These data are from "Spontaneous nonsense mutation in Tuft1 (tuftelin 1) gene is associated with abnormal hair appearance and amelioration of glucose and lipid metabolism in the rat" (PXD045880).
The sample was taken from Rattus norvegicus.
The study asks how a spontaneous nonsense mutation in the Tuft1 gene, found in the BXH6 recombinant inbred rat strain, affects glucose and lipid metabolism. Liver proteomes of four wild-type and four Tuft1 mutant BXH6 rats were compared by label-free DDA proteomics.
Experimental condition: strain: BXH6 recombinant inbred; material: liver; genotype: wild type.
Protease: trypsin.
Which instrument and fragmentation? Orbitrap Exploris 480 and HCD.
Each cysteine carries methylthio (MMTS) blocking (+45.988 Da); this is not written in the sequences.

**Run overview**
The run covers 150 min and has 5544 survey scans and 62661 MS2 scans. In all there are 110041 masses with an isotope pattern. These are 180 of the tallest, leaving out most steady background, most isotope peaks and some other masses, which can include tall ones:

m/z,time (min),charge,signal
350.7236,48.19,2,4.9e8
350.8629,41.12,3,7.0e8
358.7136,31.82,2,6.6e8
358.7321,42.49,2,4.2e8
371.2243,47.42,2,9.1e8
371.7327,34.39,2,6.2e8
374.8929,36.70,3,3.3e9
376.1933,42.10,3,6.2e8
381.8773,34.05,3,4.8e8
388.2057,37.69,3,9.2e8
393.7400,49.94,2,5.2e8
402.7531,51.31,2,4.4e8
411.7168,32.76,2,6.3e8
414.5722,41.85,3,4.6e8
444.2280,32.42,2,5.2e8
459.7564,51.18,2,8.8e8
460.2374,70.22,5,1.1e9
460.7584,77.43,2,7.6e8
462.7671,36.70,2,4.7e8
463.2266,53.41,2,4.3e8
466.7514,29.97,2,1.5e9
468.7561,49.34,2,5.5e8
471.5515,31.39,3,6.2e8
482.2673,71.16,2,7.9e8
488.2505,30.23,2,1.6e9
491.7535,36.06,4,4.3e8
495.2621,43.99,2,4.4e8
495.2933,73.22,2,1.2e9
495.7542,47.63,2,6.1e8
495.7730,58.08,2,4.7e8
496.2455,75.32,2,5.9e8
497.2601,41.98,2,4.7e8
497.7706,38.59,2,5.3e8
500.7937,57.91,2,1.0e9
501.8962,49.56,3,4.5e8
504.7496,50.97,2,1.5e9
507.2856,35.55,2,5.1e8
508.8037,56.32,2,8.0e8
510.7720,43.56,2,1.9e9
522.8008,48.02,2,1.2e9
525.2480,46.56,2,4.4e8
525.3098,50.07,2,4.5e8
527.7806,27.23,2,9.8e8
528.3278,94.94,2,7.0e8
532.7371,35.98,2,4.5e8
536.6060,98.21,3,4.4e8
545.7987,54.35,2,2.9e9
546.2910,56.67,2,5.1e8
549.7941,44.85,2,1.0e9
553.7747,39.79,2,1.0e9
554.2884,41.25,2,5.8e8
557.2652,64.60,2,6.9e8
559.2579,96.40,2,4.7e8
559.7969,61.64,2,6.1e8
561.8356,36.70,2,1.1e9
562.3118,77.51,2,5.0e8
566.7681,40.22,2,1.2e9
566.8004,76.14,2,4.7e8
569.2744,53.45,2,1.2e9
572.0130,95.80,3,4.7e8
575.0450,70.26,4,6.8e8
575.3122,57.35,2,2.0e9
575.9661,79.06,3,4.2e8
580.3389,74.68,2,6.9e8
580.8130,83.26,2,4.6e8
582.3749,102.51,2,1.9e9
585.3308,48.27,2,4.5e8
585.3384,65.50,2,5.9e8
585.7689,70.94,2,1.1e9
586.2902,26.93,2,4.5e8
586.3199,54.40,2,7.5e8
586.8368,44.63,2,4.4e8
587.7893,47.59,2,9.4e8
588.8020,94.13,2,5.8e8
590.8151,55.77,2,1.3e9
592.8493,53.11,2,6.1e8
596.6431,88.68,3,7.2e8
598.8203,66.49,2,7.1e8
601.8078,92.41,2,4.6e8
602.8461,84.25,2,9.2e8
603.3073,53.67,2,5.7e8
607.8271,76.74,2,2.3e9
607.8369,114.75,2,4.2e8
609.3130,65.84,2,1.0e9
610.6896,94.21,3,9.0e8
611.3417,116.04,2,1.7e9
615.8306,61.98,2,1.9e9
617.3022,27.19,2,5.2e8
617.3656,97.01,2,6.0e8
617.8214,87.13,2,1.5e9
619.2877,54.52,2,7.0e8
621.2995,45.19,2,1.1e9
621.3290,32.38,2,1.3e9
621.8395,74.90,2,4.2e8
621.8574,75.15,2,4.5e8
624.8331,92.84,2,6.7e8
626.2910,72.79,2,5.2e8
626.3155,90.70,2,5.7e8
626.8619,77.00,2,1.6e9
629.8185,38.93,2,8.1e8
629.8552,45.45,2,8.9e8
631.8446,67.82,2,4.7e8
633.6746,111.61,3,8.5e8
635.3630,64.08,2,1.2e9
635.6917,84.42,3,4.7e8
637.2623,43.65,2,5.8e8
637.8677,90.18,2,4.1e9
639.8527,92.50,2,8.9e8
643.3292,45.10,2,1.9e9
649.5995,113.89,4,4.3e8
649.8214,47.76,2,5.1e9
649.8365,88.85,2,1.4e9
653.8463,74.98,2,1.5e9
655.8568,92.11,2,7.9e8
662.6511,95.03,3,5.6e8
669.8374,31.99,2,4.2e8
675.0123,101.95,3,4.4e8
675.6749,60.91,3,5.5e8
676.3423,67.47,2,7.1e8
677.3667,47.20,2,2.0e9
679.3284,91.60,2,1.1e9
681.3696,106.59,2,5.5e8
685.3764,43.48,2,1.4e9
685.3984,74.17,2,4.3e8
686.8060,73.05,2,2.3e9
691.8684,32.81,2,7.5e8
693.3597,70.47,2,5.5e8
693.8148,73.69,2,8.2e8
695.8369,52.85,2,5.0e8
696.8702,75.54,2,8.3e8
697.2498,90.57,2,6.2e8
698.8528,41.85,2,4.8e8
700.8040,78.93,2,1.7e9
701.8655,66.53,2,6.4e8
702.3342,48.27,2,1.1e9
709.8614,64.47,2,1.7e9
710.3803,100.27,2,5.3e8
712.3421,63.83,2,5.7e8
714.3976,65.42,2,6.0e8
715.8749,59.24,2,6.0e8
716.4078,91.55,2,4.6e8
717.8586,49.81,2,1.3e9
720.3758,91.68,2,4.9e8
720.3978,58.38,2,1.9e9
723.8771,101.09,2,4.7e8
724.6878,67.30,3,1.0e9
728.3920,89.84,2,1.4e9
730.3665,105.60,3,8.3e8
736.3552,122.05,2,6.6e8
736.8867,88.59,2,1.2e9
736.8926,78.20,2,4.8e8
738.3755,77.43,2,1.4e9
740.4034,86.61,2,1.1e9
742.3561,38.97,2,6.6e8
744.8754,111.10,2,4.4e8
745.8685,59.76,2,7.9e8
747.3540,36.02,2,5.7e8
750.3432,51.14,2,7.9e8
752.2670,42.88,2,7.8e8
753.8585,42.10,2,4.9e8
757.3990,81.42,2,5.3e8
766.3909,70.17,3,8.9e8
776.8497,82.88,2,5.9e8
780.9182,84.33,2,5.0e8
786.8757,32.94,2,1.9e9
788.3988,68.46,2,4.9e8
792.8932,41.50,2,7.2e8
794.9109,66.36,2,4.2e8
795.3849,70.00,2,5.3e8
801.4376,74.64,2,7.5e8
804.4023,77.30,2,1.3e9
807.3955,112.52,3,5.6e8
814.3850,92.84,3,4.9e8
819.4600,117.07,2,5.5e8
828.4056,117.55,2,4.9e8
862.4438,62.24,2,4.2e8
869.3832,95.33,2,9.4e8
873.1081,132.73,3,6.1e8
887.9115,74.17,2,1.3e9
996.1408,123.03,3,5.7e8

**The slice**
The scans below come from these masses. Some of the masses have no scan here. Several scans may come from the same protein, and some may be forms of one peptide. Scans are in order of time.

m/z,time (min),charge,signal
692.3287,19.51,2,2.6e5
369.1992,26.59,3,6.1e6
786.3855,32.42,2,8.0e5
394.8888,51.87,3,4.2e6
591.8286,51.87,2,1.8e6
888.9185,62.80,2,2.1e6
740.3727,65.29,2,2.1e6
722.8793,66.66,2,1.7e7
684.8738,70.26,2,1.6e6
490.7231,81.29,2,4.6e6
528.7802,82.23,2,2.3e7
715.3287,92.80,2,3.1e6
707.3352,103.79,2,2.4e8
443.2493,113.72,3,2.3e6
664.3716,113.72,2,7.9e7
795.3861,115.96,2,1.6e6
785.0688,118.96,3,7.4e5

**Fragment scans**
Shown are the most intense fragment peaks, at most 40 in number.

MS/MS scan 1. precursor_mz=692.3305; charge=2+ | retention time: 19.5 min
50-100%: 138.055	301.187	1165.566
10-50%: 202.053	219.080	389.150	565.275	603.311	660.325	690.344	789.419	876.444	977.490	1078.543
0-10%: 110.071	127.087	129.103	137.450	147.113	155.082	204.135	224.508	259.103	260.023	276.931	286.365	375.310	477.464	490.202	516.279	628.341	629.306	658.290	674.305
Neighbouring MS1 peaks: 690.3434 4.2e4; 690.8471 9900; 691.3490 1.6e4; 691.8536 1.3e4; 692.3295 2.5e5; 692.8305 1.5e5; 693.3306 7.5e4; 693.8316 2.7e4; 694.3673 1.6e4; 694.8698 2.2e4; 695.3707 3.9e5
Best candidate: AM(ox)STTSVSSSQPGK (prob. 99%)
Protein: Drebrin-like protein (Dbnl, Q9JHL4)
Peak identities:
y1-H2O	129.103
y1	147.113
b2-CH4SO	155.082
y2	204.135
b2	219.080
y3	301.187
b4-H2O	389.150
b5-H2O	490.202
y5	516.279
y6	603.311
prec-CH4SO^2+	660.325
y7	690.344
y8	789.419
y9	876.444
y10	977.490
y11	1078.543
y12	1165.566

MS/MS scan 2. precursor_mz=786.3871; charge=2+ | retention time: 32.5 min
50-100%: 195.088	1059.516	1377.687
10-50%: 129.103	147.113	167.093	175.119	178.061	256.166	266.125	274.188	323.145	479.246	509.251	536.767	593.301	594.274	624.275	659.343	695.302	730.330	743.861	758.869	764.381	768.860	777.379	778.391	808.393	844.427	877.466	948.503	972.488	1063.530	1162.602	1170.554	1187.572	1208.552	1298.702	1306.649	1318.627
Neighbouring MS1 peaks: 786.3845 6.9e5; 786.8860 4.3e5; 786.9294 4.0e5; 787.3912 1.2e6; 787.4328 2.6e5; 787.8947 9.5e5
Best candidate: GHAGSVDAIAVDSSGTK (prob. 99%)
Protein: Ribosome biogenesis protein WDR12 (Wdr12, P61480)
Peak identities:
y1-H2O	129.103
y1	147.113
a2	167.093
b2	195.088
int AIA	256.166
b3	266.125
b4	323.145
y5	479.246
b6	509.251
y6	594.274
b7	624.275
y8	764.381
prec-H2O^2+	777.379
b9	808.393
y9	877.466
y10	948.503
y11	1063.530
y12	1162.602
y14	1306.649
y15	1377.687

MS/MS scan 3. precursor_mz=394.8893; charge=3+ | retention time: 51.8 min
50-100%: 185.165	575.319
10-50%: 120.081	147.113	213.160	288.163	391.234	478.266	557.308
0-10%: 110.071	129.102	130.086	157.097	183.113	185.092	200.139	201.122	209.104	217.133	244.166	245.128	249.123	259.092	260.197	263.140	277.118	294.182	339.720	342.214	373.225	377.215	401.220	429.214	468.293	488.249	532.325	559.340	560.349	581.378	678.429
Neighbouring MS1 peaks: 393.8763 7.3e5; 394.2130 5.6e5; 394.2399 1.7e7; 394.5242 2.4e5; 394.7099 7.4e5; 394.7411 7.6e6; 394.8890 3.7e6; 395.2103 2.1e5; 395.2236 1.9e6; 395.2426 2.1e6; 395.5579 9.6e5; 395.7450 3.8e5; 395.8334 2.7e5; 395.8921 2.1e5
Best candidate: FEEVPIAHIK (prob. 99%)
Protein: Mitochondrial ribosomal protein S11 (Mrps11, D4A040)
Peak identities:
immonium H	110.071
immonium F	120.081
y1-H2O	129.102
y1-NH3	130.086
y1	147.113
a2	249.123
y2	260.197
b2	277.118
y6^2+	339.720
y4	468.293
y5	581.378
y6	678.429

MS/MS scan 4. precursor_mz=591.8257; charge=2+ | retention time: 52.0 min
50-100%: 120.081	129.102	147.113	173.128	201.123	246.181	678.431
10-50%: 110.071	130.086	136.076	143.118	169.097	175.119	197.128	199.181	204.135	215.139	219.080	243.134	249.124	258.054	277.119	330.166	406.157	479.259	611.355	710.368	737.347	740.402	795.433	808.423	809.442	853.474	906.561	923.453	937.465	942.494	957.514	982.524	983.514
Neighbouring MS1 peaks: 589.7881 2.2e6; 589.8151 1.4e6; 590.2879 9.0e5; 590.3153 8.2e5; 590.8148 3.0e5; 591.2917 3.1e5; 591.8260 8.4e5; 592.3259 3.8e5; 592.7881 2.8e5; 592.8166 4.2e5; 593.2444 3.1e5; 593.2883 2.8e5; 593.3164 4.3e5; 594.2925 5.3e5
Best candidate: SLEIEPRNPK (prob. 75%); FEEVPIAHIK (prob. 15%)
Peak identities for the first candidate:
y1-H2O	129.102
y1-NH3	130.086
y1	147.113
a2	173.128
b2	201.123
b3	330.166
y5	611.355
y6	740.402
b7-NH3	808.423
y7	853.474
y8	982.524

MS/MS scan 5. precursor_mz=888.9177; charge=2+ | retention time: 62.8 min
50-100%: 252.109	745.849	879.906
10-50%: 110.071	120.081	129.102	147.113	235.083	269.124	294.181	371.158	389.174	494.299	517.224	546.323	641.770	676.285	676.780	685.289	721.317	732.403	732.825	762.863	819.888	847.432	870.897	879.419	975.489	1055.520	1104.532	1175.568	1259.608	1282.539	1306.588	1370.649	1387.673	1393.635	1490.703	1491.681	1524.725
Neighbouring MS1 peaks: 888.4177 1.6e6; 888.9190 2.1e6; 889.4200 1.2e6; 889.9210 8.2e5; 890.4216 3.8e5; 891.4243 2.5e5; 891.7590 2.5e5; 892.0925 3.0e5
Best candidate: ATNPSMAEQDWSAIQK (prob. 99%)
Protein: Nondiscriminating glutamyl-tRNA synthetase EARS2, mitochondrial (Ears2, M0RAI4)
Peak identities:
y1-H2O	129.102
y1	147.113
b3-H2O	269.124
y5	546.323
y6	732.403
y13^2+	745.849
y7	847.432
prec-H2O^2+	879.906
y8	975.489
y9	1104.532
y10	1175.568
y12	1393.635
y13	1490.703

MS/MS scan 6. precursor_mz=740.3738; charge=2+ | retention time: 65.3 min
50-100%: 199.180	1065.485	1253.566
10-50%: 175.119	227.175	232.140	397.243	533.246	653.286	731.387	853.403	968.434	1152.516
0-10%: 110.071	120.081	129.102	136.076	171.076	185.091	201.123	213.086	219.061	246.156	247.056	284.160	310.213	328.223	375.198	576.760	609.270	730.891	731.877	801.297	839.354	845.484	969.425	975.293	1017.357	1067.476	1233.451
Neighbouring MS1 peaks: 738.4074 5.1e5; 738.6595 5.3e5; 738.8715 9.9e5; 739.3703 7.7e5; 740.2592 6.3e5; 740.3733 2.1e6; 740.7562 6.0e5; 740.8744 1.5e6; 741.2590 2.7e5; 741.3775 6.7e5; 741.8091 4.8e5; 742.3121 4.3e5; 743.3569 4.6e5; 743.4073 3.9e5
Best candidate: LLTSPDISYDEAR (prob. 99%)
Protein: Spectrin beta chain (LOC314251, A6HCB4)
Peak identities:
immonium Y	136.076
y1	175.119
int SP	185.091
a2	199.180
int IS	201.123
int PD	213.086
b2	227.175
y2	246.156
b3-H2O	310.213
b3	328.223
y3	375.198
b4-H2O	397.243
y9^2+	533.246
y10^2+	576.760
y5	653.286
y7	853.403
y8	968.434
y9	1065.485
y10	1152.516
y11	1253.566

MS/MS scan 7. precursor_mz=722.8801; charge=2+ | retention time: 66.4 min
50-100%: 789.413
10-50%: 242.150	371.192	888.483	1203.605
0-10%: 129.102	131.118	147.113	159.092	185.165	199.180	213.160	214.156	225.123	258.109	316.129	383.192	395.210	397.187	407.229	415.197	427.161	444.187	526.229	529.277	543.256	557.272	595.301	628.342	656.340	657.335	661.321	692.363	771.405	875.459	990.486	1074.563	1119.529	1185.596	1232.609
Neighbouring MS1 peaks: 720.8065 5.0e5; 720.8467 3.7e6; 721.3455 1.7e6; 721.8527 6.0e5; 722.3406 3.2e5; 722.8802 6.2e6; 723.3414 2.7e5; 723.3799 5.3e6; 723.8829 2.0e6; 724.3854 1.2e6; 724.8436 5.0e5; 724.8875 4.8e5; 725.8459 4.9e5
Best candidate: IQEWVPPSTPYK (prob. 99%)
Protein: NADH dehydrogenase [ubiquinone] 1 alpha subcomplex subunit 12 (Ndufa12, F1LXA0)
Peak identities:
y1-H2O	129.102
y1	147.113
immonium W	159.092
a2	214.156
b2-NH3	225.123
b2	242.150
int QE	258.109
int EW	316.129
b3	371.192
int PPST	383.192
y7^2+	395.210
int EWV-H2O	397.187
y3	407.229
int EWV	415.197
int QEW	444.187
a4	529.277
int QEWV	543.256
b4	557.272
a5	628.342
b5	656.340
y11-H2O^2+	657.335
y6	692.363
y7-H2O	771.405
y7	789.413
y8	888.483
y9	1074.563
y10-H2O	1185.596
y10	1203.605

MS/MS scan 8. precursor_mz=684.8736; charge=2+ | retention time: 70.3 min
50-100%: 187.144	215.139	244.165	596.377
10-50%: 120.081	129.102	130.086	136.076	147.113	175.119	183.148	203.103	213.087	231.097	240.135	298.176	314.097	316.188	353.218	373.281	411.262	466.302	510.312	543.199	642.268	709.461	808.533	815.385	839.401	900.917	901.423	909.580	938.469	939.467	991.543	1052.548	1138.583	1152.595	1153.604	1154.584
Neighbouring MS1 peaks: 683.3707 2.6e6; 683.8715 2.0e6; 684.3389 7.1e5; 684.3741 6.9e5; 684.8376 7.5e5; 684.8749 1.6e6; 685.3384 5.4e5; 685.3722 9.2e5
Best candidate: DSEQTVIPAAIPK (prob. 99%)
Protein: Serine/threonine-protein kinase WNK1 (Wnk1, Q9JIH7)
Peak identities:
y1-H2O	129.102
y1-NH3	130.086
y1	147.113
int PAA	240.135
y2	244.165
b3-H2O	314.097
int IPAA	353.218
y4-NH3	411.262
y10-H2O^2+	510.312
b5-H2O	543.199
y6	596.377
b6-H2O	642.268
y7	709.461
y8	808.533
y9	909.580

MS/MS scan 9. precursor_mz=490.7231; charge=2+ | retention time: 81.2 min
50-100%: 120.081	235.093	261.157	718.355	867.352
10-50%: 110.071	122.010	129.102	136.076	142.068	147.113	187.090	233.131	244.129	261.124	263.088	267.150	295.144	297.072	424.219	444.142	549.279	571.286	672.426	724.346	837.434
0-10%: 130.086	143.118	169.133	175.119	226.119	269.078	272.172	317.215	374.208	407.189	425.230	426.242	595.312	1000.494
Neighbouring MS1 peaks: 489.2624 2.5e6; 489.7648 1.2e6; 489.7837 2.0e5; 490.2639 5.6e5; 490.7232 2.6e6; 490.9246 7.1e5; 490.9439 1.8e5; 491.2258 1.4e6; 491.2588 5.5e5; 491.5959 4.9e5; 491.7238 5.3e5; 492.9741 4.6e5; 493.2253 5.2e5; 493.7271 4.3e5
Best candidate: LCFFYNK (prob. 99%)
Protein: Afamin (Afm, P36953)
Peak identities:
immonium F	120.081
y1-H2O	129.102
y1-NH3	130.086
immonium Y	136.076
y1	147.113
a2	235.093
y2-NH3	244.129
y2	261.157
b2	263.088
int FF-CO	267.150
int CF-CO	269.078
int FF	295.144
int CF	297.072
y3-NH3	407.189
y3	424.219
int CFF	444.142
y4	571.286
y5	718.355
y6	867.352
Further peaks fit a co-eluting peptide: M(ox)LIPYIEHWPR, charge 3, m/z 490.93; its peaks: y1 175.119, b2 261.124, y2 272.172, b3 374.208, y4 595.312, y6 837.434, y7 1000.494

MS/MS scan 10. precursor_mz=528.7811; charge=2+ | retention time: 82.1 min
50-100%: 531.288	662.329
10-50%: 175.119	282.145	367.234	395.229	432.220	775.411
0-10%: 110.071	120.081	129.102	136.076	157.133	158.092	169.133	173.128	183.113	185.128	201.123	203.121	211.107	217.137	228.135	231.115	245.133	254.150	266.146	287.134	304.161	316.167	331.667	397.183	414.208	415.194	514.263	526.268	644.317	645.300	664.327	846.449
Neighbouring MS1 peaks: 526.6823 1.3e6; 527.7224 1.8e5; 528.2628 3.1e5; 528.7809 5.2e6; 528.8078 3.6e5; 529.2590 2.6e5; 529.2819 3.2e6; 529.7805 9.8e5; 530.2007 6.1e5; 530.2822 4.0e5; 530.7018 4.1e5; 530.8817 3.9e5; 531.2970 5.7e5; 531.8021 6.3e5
Best candidate: (pyro)-QVALMVQER (prob. 99%)
Protein: Alpha-aminoadipic semialdehyde dehydrogenase (Aldh7a1, Q64057)
Peak identities:
int AL-CO	157.133
y1-NH3	158.092
y1	175.119
a2	183.113
int AL	185.128
int MV-CO	203.121
b2	211.107
int LM-CO	217.137
int VQ	228.135
int MV	231.115
int LM	245.133
a3	254.150
y4^2+	266.146
b3	282.145
y2-NH3	287.134
y2	304.161
int ALM	316.167
y5^2+	331.667
a4	367.234
b4	395.229
y3-H2O	414.208
y3-NH3	415.194
y3	432.220
y4-NH3	514.263
b5	526.268
y4	531.288
y5-H2O	644.317
y5-NH3	645.300
y5	662.329
y6	775.411
y7	846.449

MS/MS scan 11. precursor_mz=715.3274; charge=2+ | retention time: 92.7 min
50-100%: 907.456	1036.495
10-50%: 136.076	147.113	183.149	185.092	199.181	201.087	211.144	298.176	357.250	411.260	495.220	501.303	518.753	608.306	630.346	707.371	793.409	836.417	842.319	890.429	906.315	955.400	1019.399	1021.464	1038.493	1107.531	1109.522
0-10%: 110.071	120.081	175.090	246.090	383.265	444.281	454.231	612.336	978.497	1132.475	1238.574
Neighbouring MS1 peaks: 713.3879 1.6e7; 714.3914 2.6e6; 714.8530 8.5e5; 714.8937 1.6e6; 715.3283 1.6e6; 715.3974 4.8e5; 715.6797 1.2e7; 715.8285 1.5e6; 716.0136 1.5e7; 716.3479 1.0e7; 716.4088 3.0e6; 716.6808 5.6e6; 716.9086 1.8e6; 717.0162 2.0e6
Best candidate: SPLIIFSDCNM(ox)K (prob. 90%)
Protein: 4-trimethylaminobutyraldehyde dehydrogenase (Aldh9a1, Q9JLJ3)
Peak identities:
immonium F	120.081
y1	147.113
b2	185.092
b3	298.176
a4	383.265
b4	411.260
y7-CH4SO	842.319
y7	906.315
y8-CH4SO	955.400
y8	1019.399
y9	1132.475

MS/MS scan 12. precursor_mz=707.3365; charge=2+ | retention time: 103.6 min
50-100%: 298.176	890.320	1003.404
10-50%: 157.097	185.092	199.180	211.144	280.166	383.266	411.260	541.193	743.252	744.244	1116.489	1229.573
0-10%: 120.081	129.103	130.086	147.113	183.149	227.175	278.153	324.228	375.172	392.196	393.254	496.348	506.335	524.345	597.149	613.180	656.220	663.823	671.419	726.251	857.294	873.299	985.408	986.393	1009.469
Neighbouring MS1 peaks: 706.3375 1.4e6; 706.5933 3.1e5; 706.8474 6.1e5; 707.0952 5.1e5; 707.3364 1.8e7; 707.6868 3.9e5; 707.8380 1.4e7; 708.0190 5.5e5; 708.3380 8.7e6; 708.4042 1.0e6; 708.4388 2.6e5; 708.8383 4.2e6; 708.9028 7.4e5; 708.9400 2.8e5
Compared with scan 11, this peptide measures about 15.98 Da lighter. Recurring here: scan 11's b2, b3, b4 and y1. Moved by the same mass: scan 11's y7 to 890.320, y8 to 1003.404, y9 to 1116.489.
Best candidate: SPLIIFSDCNMK (prob. 99%)
Protein: 4-trimethylaminobutyraldehyde dehydrogenase (Aldh9a1, Q9JLJ3)
Peak identities:
immonium F	120.081
y1-H2O	129.103
y1-NH3	130.086
y1	147.113
a2	157.097
int PL-CO	183.149
b2	185.092
int LI-CO	199.180
int PL	211.144
int LI	227.175
y2	278.153
b3-H2O	280.166
b3	298.176
int PLI	324.228
y3-NH3	375.172
a4	383.266
y3	392.196
b4-H2O	393.254
b4	411.260
a5	496.348
b5-H2O	506.335
b5	524.345
y4	541.193
y5	656.220
b6	671.419
y6	743.252
y7-NH3	873.299
y7	890.320
y8	1003.404
y9	1116.489
y10	1229.573

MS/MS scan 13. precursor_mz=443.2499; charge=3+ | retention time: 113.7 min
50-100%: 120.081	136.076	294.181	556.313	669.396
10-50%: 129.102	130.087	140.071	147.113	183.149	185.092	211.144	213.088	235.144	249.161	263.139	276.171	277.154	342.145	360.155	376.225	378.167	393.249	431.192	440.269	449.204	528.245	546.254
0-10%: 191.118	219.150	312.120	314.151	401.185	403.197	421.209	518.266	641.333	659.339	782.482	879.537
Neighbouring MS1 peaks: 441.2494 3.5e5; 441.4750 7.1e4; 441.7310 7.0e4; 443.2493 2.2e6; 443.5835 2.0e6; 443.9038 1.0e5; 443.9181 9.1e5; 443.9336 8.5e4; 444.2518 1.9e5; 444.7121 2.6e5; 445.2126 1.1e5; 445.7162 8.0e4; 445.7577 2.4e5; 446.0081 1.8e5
Best candidate: ETFAPILYVFK (prob. 99%)
Protein: Alpha-aminoadipic semialdehyde dehydrogenase (Aldh7a1, Q64057)
Peak identities:
immonium F	120.081
y1-H2O	129.102
y1-NH3	130.087
immonium Y	136.076
y1	147.113
int PI-CO	183.149
int PI	211.144
b2-H2O	213.088
int YV-CO	235.144
int YV	263.139
y2-H2O	276.171
y2-NH3	277.154
y2	294.181
b3-H2O	360.155
y3-NH3	376.225
b3	378.167
y3	393.249
a4	421.209
b4-H2O	431.192
y7^2+	440.269
b4	449.204
b5-H2O	528.245
b5	546.254
y4	556.313
b6-H2O	641.333
b6	659.339
y5	669.396
y6	782.482
y7	879.537

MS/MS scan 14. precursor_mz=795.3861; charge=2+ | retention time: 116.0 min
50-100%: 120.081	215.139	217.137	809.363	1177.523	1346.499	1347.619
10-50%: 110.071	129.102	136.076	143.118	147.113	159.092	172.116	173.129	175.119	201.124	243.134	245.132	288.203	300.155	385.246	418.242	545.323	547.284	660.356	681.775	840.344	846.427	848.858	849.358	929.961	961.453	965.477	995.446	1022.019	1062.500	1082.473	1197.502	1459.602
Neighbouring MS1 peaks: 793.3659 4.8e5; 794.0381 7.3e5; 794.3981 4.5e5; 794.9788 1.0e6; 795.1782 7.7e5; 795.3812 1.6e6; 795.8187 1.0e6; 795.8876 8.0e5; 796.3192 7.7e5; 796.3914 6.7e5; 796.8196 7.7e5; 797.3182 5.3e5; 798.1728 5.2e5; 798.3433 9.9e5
Best candidate: LEGLDTDWDALWR (prob. 99%)
Protein: Spectrin beta chain (LOC314251, A6HCB4)
Peak identities:
immonium W	159.092
y1	175.119
a2	215.139
b2	243.134
b3	300.155
y4	545.323
y6	846.427
y7	961.453
y8	1062.500
y9	1177.523
Further peaks fit a co-eluting peptide: MLCDSWCIEAATR, charge 2, m/z 795.82; its peaks: b2 245.132, y4 418.242, y5 547.284, y7 809.363, y8 995.446, y9 1082.473, y10 1197.502, y11 1346.499

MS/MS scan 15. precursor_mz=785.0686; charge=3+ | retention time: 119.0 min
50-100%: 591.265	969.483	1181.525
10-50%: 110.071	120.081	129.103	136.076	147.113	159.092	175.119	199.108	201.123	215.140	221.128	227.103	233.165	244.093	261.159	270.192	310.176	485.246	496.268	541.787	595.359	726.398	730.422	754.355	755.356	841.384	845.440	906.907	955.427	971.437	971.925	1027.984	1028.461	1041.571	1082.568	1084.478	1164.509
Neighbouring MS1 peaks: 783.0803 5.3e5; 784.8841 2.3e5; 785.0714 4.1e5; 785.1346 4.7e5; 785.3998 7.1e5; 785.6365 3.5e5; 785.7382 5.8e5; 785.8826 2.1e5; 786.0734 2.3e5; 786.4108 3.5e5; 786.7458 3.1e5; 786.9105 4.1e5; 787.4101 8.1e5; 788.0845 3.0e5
Best candidate: FILQEVDITLPENSTWYER (prob. 99%)
Protein: Glutaredoxin-like protein (C18h5orf63, A0ABK0LN56)
Peak identities:
immonium F	120.081
immonium Y	136.076
immonium W	159.092
y1	175.119
int PE-CO	199.108
int IT	215.140
int PE	227.103
a2	233.165
int EN	244.093
b2	261.159
y9^2+	591.265
b6	730.422
y5	754.355
y6	841.384
b7	845.440
y7	955.427
b9-H2O	1041.571
y8	1084.478
y9	1181.525

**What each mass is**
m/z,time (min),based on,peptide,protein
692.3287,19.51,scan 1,AM(ox)STTSVSSSQPGK,Dbnl
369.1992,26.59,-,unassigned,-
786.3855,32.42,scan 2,GHAGSVDAIAVDSSGTK,Wdr12
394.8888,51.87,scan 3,FEEVPIAHIK,Mrps11
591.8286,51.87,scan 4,SLEIEPRNPK (uncertain),-
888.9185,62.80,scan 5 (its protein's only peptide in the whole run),ATNPSMAEQDWSAIQK,Ears2 (rests on one peptide)
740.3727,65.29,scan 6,LLTSPDISYDEAR,Spectrin beta chain (A6HCB4)
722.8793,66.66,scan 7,IQEWVPPSTPYK,Ndufa12
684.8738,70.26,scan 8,DSEQTVIPAAIPK,Wnk1
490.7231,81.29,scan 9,LCFFYNK,Afm
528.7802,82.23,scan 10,(pyro)-QVALMVQER,Aldh7a1
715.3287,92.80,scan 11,SPLIIFSDCNM(ox)K,Aldh9a1
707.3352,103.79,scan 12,SPLIIFSDCNMK,Aldh9a1
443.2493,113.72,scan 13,ETFAPILYVFK,Aldh7a1
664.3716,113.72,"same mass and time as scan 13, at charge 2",ETFAPILYVFK,Aldh7a1
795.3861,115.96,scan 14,LEGLDTDWDALWR,Spectrin beta chain (A6HCB4)
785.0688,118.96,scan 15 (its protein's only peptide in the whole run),FILQEVDITLPENSTWYER,C18h5orf63 (rests on one peptide)

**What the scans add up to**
- Scans 6 and 14: 2 peptides of Spectrin beta chain (LOC314251, A6HCB4). These scans cover residues 1143-1155 and 1294-1306 of its 2347 residues.
- Scans 10 and 13: 2 peptides of Alpha-aminoadipic semialdehyde dehydrogenase (Aldh7a1, Q64057). These scans cover residues 281-289 and 427-437 of its 539 residues.